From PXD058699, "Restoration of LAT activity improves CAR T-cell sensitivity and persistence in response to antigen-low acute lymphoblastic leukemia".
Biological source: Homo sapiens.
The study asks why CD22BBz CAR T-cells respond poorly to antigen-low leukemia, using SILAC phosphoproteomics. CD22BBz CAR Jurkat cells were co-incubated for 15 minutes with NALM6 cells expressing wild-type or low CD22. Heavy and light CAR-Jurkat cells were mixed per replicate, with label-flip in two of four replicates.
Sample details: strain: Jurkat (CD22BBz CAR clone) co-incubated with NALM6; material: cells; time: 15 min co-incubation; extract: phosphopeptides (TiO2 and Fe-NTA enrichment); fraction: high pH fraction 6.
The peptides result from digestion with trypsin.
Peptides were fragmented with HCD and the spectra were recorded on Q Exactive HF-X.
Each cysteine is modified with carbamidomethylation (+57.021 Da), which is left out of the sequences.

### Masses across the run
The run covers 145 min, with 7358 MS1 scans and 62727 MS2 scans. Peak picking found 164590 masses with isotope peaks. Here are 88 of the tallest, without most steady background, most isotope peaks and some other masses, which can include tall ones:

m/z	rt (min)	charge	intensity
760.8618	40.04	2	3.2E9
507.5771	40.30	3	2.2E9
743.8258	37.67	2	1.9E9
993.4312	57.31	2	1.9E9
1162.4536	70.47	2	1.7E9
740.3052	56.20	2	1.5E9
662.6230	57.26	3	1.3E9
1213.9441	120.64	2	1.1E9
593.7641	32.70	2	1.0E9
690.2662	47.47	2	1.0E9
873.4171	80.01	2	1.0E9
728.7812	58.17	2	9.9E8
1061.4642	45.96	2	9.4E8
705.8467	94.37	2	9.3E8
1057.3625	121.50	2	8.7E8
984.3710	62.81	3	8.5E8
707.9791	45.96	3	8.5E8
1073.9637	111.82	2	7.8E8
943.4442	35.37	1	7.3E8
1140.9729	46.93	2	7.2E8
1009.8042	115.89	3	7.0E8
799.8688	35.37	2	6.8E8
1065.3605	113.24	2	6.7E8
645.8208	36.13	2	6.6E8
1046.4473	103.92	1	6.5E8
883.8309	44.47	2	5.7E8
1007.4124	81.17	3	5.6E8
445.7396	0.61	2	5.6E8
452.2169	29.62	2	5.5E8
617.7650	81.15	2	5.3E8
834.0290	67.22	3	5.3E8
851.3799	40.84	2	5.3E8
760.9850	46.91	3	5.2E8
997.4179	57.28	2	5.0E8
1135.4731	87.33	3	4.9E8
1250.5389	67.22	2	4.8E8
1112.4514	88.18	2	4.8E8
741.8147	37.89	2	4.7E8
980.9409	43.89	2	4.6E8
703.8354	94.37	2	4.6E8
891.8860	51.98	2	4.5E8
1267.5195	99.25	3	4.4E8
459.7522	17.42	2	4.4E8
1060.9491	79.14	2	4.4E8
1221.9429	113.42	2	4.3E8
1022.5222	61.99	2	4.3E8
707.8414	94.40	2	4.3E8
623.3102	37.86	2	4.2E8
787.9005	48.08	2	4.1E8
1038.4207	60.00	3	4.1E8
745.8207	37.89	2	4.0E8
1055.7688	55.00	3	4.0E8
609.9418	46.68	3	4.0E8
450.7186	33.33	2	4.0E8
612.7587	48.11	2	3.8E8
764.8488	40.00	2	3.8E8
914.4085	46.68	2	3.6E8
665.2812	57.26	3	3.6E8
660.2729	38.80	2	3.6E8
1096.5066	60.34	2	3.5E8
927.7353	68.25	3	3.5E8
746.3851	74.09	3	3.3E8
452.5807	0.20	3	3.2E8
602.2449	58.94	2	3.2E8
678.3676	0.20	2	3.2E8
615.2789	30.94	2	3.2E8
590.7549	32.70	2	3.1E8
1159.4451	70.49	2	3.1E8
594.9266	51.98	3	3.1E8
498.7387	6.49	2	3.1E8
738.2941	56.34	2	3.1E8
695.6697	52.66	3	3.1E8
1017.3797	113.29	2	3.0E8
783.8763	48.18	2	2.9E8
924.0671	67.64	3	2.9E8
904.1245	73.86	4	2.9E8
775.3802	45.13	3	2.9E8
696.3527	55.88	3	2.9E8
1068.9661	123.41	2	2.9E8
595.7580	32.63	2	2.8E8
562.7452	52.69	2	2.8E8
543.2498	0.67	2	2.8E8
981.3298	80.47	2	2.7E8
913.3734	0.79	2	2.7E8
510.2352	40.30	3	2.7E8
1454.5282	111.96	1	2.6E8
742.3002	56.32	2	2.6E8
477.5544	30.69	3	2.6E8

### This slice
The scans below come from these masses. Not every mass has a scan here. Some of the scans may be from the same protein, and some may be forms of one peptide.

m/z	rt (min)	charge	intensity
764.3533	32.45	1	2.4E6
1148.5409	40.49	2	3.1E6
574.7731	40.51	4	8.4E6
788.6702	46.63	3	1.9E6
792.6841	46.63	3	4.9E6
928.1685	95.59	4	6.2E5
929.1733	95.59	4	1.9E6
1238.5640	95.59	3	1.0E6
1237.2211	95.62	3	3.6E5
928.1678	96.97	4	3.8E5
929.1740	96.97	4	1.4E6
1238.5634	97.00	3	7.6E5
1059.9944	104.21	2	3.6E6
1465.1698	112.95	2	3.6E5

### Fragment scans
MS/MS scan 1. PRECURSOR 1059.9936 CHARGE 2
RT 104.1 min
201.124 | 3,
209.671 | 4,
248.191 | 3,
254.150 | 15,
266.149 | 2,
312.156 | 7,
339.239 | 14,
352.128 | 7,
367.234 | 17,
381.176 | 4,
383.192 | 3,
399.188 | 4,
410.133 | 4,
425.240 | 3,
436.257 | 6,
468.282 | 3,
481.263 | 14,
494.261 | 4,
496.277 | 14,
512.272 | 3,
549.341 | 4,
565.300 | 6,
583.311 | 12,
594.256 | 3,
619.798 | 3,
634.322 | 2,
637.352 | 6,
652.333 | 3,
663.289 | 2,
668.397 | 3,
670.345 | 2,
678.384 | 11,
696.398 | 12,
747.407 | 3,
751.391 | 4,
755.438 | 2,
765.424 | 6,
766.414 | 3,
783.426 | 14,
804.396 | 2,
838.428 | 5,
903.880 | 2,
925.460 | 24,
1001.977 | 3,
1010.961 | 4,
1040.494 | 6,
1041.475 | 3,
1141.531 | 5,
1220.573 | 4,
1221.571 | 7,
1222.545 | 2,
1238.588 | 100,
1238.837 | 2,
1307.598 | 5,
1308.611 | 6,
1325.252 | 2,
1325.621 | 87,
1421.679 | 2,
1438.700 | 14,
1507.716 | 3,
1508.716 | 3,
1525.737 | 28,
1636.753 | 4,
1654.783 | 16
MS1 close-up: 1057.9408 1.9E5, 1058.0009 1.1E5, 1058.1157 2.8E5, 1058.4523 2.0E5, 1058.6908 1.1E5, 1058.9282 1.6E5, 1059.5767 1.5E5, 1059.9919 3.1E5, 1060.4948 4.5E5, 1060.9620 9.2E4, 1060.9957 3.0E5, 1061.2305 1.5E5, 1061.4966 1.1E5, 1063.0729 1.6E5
Peak assignments: y11+ 1238.588, y12+ 1325.621, y14+ 1525.737, y8+ 925.460, b4-H3PO4+ 367.234, y15+ 1654.783, b3-H3PO4+ 254.150, b8-H3PO4+ 783.426, y13+ 1438.700, y3+ 481.263, b5-H3PO4+ 496.277, b6-H3PO4+ 583.311, b7-H3PO4+ 696.398, y11-NH3+ 1221.571, b3+ 352.128, y9+ 1040.494, y5+ 637.352, y7+ 838.428, y10+ 1141.531, y6+ 751.391, y11-H2O+ 1220.573, int. S(ph)IE 410.133, y14-NH3+ 1508.716, y11++ 619.798, b5+ 594.256, int. SL 201.124, y14-H2O+ 1507.716, y13-NH3+ 1421.679
Top candidate: ALS(ph)IESLSPTDSSNGVNWR(+6) (confidence 0.99)

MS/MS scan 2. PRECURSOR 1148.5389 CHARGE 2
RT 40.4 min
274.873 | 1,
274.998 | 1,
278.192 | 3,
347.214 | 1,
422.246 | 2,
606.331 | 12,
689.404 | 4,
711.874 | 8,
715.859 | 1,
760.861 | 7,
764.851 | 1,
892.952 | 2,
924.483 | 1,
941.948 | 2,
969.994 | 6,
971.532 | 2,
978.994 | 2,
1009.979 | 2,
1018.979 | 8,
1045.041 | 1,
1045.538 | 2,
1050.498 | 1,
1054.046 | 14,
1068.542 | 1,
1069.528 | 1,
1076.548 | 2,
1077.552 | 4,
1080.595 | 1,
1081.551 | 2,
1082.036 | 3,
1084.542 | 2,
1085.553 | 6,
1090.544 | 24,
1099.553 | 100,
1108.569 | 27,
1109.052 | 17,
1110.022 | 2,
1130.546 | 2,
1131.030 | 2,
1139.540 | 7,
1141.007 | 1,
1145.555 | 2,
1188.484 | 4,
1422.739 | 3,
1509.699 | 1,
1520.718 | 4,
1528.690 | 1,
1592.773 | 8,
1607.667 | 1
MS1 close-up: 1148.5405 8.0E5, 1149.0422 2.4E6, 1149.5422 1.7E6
Peak assignments: prec-H3PO4++ 1099.553, y6+ 606.331, b16-H3PO4+ 1592.773, b19++ 1018.979, prec-H2O++ 1139.540, b19-H3PO4++ 969.994, y11+ 1188.484, b6+ 689.404, y18-H3PO4++ 892.952, b19-H2O++ 1009.979, y4+ 422.246, b10+ 971.532, y18++ 941.948, y16-H3PO4+ 1509.699, y16+ 1607.667, int. PSR(+6) 347.214
Top candidate: GNLELR(+6)PGGAHPGTCS(ph)PSR(+6)PGS (confidence 0.85); else something else (confidence 0.15)

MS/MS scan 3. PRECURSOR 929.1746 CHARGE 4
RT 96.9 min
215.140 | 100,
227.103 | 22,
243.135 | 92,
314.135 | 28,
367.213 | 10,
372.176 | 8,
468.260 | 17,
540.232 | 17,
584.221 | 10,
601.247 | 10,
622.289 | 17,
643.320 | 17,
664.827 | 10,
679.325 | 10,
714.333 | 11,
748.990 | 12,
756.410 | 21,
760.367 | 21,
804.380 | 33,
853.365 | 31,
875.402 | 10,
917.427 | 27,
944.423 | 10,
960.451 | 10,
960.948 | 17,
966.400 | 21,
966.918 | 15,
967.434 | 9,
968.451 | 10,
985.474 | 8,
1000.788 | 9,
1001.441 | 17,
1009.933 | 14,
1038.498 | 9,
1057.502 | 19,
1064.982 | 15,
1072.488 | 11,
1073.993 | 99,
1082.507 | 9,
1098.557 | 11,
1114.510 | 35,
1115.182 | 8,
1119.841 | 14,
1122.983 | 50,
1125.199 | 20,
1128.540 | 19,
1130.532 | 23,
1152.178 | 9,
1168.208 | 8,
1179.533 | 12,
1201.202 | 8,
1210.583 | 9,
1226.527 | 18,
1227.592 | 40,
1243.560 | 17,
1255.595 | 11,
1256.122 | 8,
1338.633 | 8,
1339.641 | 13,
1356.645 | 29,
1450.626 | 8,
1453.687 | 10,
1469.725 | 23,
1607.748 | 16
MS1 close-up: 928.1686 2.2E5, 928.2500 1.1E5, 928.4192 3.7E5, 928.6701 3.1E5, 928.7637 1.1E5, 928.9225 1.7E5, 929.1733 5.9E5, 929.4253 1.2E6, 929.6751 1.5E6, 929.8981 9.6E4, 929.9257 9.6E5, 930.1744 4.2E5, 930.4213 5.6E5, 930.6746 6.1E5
Peak assignments: a2+ 215.140, y20-H3PO4++ 1073.993, b2+ 243.135, y20++ 1122.983, y15-H3PO4++ 804.380, y15++ 853.365, b11+ 1356.645, int. PES 314.135, y17-H3PO4++ 917.427, b12+ 1469.725, y21-H3PO4++ 1130.532, int. PE 227.103, y6+ 760.367, y17++ 966.400, y9-H3PO4+ 1057.502, y10-H3PO4+ 1128.540, y10+ 1226.527, b10++ 622.289, y4+ 468.260, b10+ 1243.560, y18-H3PO4++ 960.948, int. PESPE 540.232, y15-H3PO4+ 1607.748, y18++ 1009.933, b11-NH3+ 1339.641, y20+++ 748.990, y21++ 1179.533, b6+ 714.333, y23-H3PO4++ 1255.595, b5+ 601.247, b5-NH3+ 584.221, y8-H3PO4+ 944.423, y7+ 875.402, y3+ 367.213, y26+++ 1000.788, y27+++ 1038.498, b3+ 372.176, y12+ 1450.626, b11-H2O+ 1338.633
Top candidate: IEEDNLTYQHLLPESPEPSASHALS(ph)DYETSEK(+4) (confidence 0.99)

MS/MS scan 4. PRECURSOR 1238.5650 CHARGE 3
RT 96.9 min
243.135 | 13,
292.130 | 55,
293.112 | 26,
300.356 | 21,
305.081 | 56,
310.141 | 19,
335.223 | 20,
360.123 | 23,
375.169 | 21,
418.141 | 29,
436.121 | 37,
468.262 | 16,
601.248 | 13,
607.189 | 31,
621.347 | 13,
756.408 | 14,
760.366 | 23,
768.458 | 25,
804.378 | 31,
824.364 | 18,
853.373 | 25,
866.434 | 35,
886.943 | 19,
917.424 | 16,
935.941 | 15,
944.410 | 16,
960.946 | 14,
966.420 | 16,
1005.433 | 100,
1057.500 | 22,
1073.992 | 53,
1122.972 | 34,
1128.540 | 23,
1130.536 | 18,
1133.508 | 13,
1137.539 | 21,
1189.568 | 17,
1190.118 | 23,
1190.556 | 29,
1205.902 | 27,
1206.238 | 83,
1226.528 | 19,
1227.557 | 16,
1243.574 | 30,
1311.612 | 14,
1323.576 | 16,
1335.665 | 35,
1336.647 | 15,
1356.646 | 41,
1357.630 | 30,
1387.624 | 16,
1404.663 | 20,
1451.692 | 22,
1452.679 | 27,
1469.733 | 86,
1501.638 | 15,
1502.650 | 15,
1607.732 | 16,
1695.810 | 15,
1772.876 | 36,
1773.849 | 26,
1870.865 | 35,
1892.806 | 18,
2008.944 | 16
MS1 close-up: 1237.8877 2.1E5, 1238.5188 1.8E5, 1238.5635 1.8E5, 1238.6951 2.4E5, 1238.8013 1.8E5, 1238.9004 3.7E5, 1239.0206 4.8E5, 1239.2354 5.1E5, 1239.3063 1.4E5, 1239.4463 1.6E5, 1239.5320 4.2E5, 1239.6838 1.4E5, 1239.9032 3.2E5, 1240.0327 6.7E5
The same neutral mass as scan 3, at another charge and at about the same time. Recurring here: that scan's b11+, b12+, y4+, y6+, y10+, y15++, y17++ and y20++.
Peak assignments: b12+ 1469.733, prec-H3PO4+++ M+1 1206.238, y20-H3PO4++ 1073.992, b11+ 1356.646, y20++ 1122.972, y15-H3PO4++ 804.378, b10+ 1243.574, prec-H3PO4+++ 1205.902, b12-NH3+ 1452.679, y15++ 853.373, y10-H3PO4+ 1128.540, y6+ 760.366, y9-H3PO4+ 1057.500, y10+ 1226.528, y21-H3PO4++ 1130.536, y17++ 966.420, y8-H3PO4+ 944.410, y17-H3PO4++ 917.424, y22-NH3++ 1227.557, b17+ 2008.944, y15-H3PO4+ 1607.732, y4+ 468.262, b24++ 1336.647, b14+ 1695.810, y18-H3PO4++ 960.946, b5+ 601.248, b2+ 243.135
Top candidate: IEEDNLTYQHLLPESPEPSASHALS(ph)DYETSEK(+4) (confidence 0.90)

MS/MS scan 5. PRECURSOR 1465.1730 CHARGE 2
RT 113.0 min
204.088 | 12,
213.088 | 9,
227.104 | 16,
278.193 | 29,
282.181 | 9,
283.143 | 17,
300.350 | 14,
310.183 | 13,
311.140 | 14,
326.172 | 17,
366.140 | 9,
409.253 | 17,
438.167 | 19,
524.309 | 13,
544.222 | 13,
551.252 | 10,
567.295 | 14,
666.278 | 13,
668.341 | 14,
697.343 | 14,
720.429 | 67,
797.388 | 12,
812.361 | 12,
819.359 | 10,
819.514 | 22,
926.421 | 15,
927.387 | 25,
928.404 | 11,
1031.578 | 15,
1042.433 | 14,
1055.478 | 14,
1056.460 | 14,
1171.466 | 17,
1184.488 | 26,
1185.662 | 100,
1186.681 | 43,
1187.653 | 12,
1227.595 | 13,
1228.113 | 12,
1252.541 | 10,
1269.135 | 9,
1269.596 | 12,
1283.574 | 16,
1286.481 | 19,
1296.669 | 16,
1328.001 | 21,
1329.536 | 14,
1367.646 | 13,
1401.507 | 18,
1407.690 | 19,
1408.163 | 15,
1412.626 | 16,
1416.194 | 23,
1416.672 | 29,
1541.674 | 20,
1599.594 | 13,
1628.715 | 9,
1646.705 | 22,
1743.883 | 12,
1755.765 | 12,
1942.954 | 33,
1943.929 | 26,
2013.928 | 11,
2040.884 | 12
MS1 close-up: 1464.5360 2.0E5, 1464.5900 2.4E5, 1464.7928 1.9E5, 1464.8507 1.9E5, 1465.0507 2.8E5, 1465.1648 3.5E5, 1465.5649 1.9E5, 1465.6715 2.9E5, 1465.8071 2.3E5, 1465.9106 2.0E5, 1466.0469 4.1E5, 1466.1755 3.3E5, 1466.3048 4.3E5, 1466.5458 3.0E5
Peak assignments: y11+ 1185.662, y6+ 720.429, prec-H3PO4++ 1416.194, b16-H3PO4+ 1646.705, b13+ 1401.507, int. QPG 283.143, y12-NH3+ 1296.669, y9+ 1031.578, y4+ 524.309, y24-H3PO4++ 1227.595, b5-H2O+ 544.222, b15-NH3+ 1599.594, y16+ 1743.883, b8+ 819.359, y2+ 282.181
Top candidate: VPT(ph)PSSVAS(ph)AETNSQQPGPDVPVLEMK(+4) (confidence 0.25); else VPT(ph)PSSVASAETNS(ph)QQPGPDVPVLEMK(+4) (confidence 0.10); else VPT(ph)PS(ph)SVASAETNSQQPGPDVPVLEMK(+4) (confidence 0.10); else VPTPSS(ph)VAS(ph)AETNSQQPGPDVPVLEMK(+4) (confidence 0.10); else something else (confidence 0.45)

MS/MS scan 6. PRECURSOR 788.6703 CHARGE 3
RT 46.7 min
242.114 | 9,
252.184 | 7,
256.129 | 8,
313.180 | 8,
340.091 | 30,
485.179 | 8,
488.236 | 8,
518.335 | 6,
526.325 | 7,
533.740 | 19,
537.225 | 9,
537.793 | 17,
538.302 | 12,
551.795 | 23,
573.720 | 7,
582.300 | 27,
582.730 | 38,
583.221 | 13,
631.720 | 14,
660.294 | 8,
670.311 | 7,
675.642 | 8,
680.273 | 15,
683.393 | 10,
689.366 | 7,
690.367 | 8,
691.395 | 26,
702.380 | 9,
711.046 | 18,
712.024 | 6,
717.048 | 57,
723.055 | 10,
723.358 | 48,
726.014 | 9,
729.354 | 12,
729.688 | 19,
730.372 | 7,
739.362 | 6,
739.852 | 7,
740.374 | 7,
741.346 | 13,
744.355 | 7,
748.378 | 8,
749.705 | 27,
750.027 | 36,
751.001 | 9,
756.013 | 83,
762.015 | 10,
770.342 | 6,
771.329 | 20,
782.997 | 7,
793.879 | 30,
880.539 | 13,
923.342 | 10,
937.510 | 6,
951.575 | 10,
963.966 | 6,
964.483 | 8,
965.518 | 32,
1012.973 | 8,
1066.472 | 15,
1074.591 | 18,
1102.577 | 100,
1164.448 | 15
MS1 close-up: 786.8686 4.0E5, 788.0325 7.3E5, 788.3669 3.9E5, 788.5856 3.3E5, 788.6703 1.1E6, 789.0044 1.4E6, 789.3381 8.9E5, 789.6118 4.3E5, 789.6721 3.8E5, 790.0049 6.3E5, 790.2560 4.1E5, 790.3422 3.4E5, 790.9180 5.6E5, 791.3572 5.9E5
Peak assignments: b11+ 1102.577, prec-H3PO4+++ 756.013, y11-H3PO4++ 582.730, b10+ 965.518, y3+ 340.091, b16-H3PO4++ 793.879, y6-H3PO4+ 582.300, b11++ 551.795, y11-H3PO4+ 1164.448, y6+ 680.273, y11++ 631.720, y5+ 583.221, b6+ 683.393, y3-H3PO4+ 242.114, b19++ 1012.973, int. PGT 256.129, prec-NH3+++ 782.997, b19-H3PO4++ 963.966
Top candidate: GNLELRPGGAHPGTCS(ph)PSRPGS(ph) (confidence 0.70); else GNLELRPGGAHPGTCS(ph)PS(ph)RPGS (confidence 0.15); else something else (confidence 0.15)

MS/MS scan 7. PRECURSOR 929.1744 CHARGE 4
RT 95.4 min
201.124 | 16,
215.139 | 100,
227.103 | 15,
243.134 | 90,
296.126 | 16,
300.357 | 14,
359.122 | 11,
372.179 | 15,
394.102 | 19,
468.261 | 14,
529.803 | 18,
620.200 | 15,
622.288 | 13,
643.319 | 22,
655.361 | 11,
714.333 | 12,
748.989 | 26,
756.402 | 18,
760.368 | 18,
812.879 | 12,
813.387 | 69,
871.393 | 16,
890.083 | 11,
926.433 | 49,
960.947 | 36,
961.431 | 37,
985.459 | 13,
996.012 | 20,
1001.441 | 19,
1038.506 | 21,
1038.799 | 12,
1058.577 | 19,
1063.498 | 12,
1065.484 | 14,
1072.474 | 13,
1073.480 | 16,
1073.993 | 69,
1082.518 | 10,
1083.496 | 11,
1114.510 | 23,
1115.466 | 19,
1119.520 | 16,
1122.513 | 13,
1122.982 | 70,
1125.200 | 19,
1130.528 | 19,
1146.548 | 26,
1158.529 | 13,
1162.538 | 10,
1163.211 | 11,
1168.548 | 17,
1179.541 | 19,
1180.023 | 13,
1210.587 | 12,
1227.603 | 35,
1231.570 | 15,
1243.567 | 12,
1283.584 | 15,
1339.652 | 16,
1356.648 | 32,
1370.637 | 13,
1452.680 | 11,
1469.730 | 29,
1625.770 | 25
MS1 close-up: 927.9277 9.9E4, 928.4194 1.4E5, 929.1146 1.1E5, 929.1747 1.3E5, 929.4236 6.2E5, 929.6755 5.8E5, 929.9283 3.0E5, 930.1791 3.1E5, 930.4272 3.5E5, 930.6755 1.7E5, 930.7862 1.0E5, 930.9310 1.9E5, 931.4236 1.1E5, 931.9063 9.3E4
Same precursor as scan 3. A modification may sit on another residue here, which would move the fragments between the two sites. The peaks in common include that scan's b10+, b10++, b11+, b12+, y4+, y6+, y20++ and y20+++.
Peak assignments: a2+ 215.139, b2+ 243.134, y20++ 1122.982, y15++ 813.387, y20-H3PO4++ 1073.993, y17++ 926.433, y18-H3PO4++ 960.947, b11+ 1356.648, b12+ 1469.730, y10+ 1146.548, y20+++ 748.989, y15+ 1625.770, y21-H3PO4++ 1130.528, int. PES(ph) 394.102, y6+ 760.368, int. LS 201.124, int. PE 227.103, int. PES(ph)PE 620.200, b3+ 372.179, y4+ 468.261, b10++ 622.288, y12+ 1370.637, b10+ 1243.567, b6+ 714.333, int. EDN 359.122
Top candidate: IEEDNLTYQHLLPES(ph)PEPSASHALSDYETSEK(+4) (confidence 0.90)

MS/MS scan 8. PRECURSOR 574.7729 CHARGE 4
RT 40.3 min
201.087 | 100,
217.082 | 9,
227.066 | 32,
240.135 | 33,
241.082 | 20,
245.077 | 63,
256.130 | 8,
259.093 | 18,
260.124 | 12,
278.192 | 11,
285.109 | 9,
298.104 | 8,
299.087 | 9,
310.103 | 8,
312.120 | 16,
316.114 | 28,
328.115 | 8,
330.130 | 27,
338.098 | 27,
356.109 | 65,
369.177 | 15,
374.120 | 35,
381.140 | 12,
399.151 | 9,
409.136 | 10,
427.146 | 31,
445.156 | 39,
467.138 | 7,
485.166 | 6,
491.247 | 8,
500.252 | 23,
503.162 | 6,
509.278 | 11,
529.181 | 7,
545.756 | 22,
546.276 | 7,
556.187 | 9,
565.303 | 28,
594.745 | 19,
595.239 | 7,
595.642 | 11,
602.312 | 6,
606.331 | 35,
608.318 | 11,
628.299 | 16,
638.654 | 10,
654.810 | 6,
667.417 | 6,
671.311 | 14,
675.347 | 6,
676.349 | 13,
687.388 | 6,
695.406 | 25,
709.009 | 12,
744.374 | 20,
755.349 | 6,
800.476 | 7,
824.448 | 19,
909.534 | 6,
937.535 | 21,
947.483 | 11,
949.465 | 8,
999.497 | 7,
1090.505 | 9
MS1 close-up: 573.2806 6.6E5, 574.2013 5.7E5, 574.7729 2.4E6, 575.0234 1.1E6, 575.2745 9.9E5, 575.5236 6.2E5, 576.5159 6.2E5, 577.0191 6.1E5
Peak assignments: y6+ 606.331, y11-H3PO4++ 545.756, y11++ 594.745, y18+++ 628.299, y19+++ 671.311, y20+++ 709.009, y3+ 260.124, y5+ 509.278, y11-H3PO4+ 1090.505, y7-H3PO4+ 675.347, y16-H3PO4++ 755.349
Top candidate: GNLELR(+6)PGGAHPGTCS(ph)PSR(+6)PGS (confidence 0.85); else GNLELR(+6)PGGAHPGT(ph)CSPSR(+6)PGS (confidence 0.05)

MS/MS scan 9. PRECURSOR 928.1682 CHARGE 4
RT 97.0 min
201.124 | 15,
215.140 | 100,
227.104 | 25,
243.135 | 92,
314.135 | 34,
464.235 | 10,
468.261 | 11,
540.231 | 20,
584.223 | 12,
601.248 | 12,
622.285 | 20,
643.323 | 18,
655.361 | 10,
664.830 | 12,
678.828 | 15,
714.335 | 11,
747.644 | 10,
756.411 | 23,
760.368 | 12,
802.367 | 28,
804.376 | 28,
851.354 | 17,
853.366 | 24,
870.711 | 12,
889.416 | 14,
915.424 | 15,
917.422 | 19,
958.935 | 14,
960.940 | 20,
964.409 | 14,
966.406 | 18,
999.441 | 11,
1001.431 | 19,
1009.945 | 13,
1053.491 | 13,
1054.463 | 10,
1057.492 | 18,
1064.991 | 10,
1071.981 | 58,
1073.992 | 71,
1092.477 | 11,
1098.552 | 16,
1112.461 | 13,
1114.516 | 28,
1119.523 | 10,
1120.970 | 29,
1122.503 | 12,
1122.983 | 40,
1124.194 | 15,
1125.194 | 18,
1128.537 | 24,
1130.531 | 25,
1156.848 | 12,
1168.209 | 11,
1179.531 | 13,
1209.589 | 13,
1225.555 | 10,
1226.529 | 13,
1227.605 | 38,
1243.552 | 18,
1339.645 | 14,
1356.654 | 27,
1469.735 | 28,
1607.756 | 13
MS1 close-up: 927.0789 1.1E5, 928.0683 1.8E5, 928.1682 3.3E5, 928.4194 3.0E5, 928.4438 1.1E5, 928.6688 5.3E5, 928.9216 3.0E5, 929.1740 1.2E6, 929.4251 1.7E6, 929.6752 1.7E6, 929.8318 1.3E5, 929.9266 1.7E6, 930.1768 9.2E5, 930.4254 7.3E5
Peak assignments: a2+ 215.140, b2+ 243.135, y20-H3PO4++ 1071.981, int. PES 314.135, y20++ 1120.970, y15-H3PO4++ 802.367, b12+ 1469.735, b11+ 1356.654, int. PE 227.104, y7-H2O+ 853.366, y21-H3PO4++ 1128.537, int. PESPE 540.231, b10++ 622.285, b10+ 1243.552, y15++ 851.354, y17-H3PO4++ 915.424, b11++ 678.828, y17++ 964.409, y18-H3PO4++ 958.935, b18++ 1053.491, b10-NH3+ 1226.529, y20-NH3++ 1112.461, b5+ 601.248, b5-NH3+ 584.223, b6+ 714.335, y26+++ 999.441, y4+ 464.235, b10-H2O+ 1225.555, y20+++ 747.644
Top candidate: IEEDNLTYQHLLPESPEPSASHALS(ph)DYETSEK (confidence 0.35); else IEEDNLTYQHLLPESPEPSAS(ph)HALSDYETSEK (confidence 0.25); else IEEDNLTYQHLLPESPEPS(ph)ASHALSDYETSEK (confidence 0.20); else IEEDNLTYQHLLPESPEPSASHALSDYETS(ph)EK (confidence 0.05); else something else (confidence 0.15)

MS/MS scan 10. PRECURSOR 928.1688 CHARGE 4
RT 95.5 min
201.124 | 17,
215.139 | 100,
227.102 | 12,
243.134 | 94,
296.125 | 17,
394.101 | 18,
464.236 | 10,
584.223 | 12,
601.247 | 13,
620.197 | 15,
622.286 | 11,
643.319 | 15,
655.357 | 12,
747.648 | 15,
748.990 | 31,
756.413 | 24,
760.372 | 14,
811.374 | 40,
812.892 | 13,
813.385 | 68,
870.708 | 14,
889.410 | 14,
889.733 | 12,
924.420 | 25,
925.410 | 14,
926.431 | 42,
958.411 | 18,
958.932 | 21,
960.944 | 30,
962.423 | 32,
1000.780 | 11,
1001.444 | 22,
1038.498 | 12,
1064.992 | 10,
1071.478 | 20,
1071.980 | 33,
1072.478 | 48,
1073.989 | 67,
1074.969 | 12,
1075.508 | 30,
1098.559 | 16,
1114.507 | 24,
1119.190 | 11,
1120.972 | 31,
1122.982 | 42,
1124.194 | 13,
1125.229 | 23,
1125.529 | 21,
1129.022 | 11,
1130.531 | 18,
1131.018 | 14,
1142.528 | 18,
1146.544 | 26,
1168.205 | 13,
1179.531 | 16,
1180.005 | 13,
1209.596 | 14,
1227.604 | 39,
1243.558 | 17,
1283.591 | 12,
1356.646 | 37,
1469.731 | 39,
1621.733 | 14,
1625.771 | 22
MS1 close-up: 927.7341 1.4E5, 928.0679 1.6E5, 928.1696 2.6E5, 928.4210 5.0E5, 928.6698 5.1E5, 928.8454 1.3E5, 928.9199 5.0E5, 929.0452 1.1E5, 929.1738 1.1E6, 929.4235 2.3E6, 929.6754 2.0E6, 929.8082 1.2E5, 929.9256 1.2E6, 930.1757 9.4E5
Relative to scan 7, this peptide measures about 4.02 Da lighter. The peaks in common include that scan's b2+, b10+, b10++, b11+ and b12+. Moved by the same mass, divided by the ion's charge: scan 7's y4+ to 464.236, y10+ to 1142.528, y15+ to 1621.733, y15++ to 811.374, y17++ to 924.420.
Peak assignments: a2+ 215.139, b2+ 243.134, y20-H3PO4++ M+1 1072.478, y15++ 811.374, b12+ 1469.731, b11+ 1356.646, y20-H3PO4++ 1071.980, y20++ 1120.972, y17++ 924.420, y18-H3PO4++ 958.932, y9+ 1071.478, int. PES(ph) 394.101, y8+ 958.411, y10+ 1142.528, b10+ 1243.558, y20+++ 747.648, int. PES(ph)PE 620.197, y15+ 1621.733, b5+ 601.247, b5-NH3+ 584.223, b10++ 622.286, y4+ 464.236
Top candidate: IEEDNLTYQHLLPES(ph)PEPSASHALSDYETSEK (confidence 0.90)

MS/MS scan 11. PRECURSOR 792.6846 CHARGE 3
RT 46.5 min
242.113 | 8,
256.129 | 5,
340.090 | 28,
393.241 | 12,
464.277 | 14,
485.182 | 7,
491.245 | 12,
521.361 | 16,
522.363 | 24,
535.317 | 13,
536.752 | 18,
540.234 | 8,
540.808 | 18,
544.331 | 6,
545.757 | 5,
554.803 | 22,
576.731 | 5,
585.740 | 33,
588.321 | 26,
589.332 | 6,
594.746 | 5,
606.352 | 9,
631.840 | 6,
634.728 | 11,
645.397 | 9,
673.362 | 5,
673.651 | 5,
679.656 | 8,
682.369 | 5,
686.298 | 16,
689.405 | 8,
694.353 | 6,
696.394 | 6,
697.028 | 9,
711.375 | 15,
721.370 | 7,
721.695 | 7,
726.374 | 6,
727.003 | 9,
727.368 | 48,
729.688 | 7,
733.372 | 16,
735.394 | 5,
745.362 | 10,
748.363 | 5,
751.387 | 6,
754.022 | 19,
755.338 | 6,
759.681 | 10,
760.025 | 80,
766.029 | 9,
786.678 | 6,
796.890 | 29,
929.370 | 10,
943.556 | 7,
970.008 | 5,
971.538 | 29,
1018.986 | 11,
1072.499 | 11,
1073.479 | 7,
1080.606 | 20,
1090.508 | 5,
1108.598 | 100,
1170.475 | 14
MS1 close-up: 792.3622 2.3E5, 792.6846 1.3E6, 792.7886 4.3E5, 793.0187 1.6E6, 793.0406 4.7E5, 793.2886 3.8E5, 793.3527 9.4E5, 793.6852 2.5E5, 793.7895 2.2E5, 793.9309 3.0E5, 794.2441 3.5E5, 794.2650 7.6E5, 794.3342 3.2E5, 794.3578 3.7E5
Relative to scan 2, the neutral mass is about 79.97 Da heavier. The peaks in common include scan 2's b6+, b10+ and b19++. Moved by the same mass: scan 2's y6+ to 686.298.
Peak assignments: b11+ 1108.598, prec-H3PO4+++ 760.025, y11-H3PO4++ 585.740, b10+ 971.538, b16-H3PO4++ 796.890, y3+ 340.090, y6-H3PO4+ 588.321, b11++ 554.803, a11+ 1080.606, y6+ 686.298, y11-H3PO4+ 1170.475, y11++ 634.728, b19++ 1018.986, b6+ 689.405, y3-H3PO4+ 242.113, y4-NH3+ 485.182, b13++ 631.840, prec-H2O+++ 786.678, b14++ 682.369, b14-H2O++ 673.362, int. PGT 256.129
Top candidate: GNLELR(+6)PGGAHPGTCS(ph)PSR(+6)PGS(ph) (confidence 0.75); else GNLELR(+6)PGGAHPGT(ph)CSPSR(+6)PGS(ph) (confidence 0.05); else GNLELR(+6)PGGAHPGTCS(ph)PS(ph)R(+6)PGS (confidence 0.05)

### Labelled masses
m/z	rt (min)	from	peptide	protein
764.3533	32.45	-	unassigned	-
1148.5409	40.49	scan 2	GNLELR(+6)PGGAHPGTCS(ph)PSR(+6)PGS	CDK5RAP2
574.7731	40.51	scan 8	GNLELR(+6)PGGAHPGTCS(ph)PSR(+6)PGS (site uncertain)	CDK5RAP2
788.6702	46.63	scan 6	GNLELRPGGAHPGTCS(ph)PSRPGS(ph) (site uncertain)	CDK5RAP2
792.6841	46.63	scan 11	GNLELR(+6)PGGAHPGTCS(ph)PSR(+6)PGS(ph) (site uncertain)	CDK5RAP2
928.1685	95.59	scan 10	IEEDNLTYQHLLPES(ph)PEPSASHALSDYETSEK	CDK5RAP2
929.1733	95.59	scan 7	IEEDNLTYQHLLPES(ph)PEPSASHALSDYETSEK(+4)	CDK5RAP2
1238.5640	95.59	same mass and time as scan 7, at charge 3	IEEDNLTYQHLLPES(ph)PEPSASHALSDYETSEK(+4)	CDK5RAP2
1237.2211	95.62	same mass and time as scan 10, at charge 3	IEEDNLTYQHLLPES(ph)PEPSASHALSDYETSEK	CDK5RAP2
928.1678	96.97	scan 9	IEEDNLTYQHLLPESPEPSASHALS(ph)DYETSEK (site uncertain)	CDK5RAP2
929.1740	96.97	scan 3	IEEDNLTYQHLLPESPEPSASHALS(ph)DYETSEK(+4)	CDK5RAP2
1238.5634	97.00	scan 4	IEEDNLTYQHLLPESPEPSASHALS(ph)DYETSEK(+4)	CDK5RAP2
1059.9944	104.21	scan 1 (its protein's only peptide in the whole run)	ALS(ph)IESLSPTDSSNGVNWR(+6)	STARD13 (rests on one peptide)
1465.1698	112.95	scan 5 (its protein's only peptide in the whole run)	VPT(ph)PSSVAS(ph)AETNSQQPGPDVPVLEMK(+4) (only a guess)	CREBBP, if the peptide is right (rests on one peptide)

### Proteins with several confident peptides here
- Scans 2, 3, 4, 6, 7, 8, 9, 10 and 11: 2 peptides of CDK5 regulatory subunit-associated protein 2 (CDK5RAP2, Q96SN8). These scans cover residues 1336-1367 and 1872-1893 of its 1893 residues.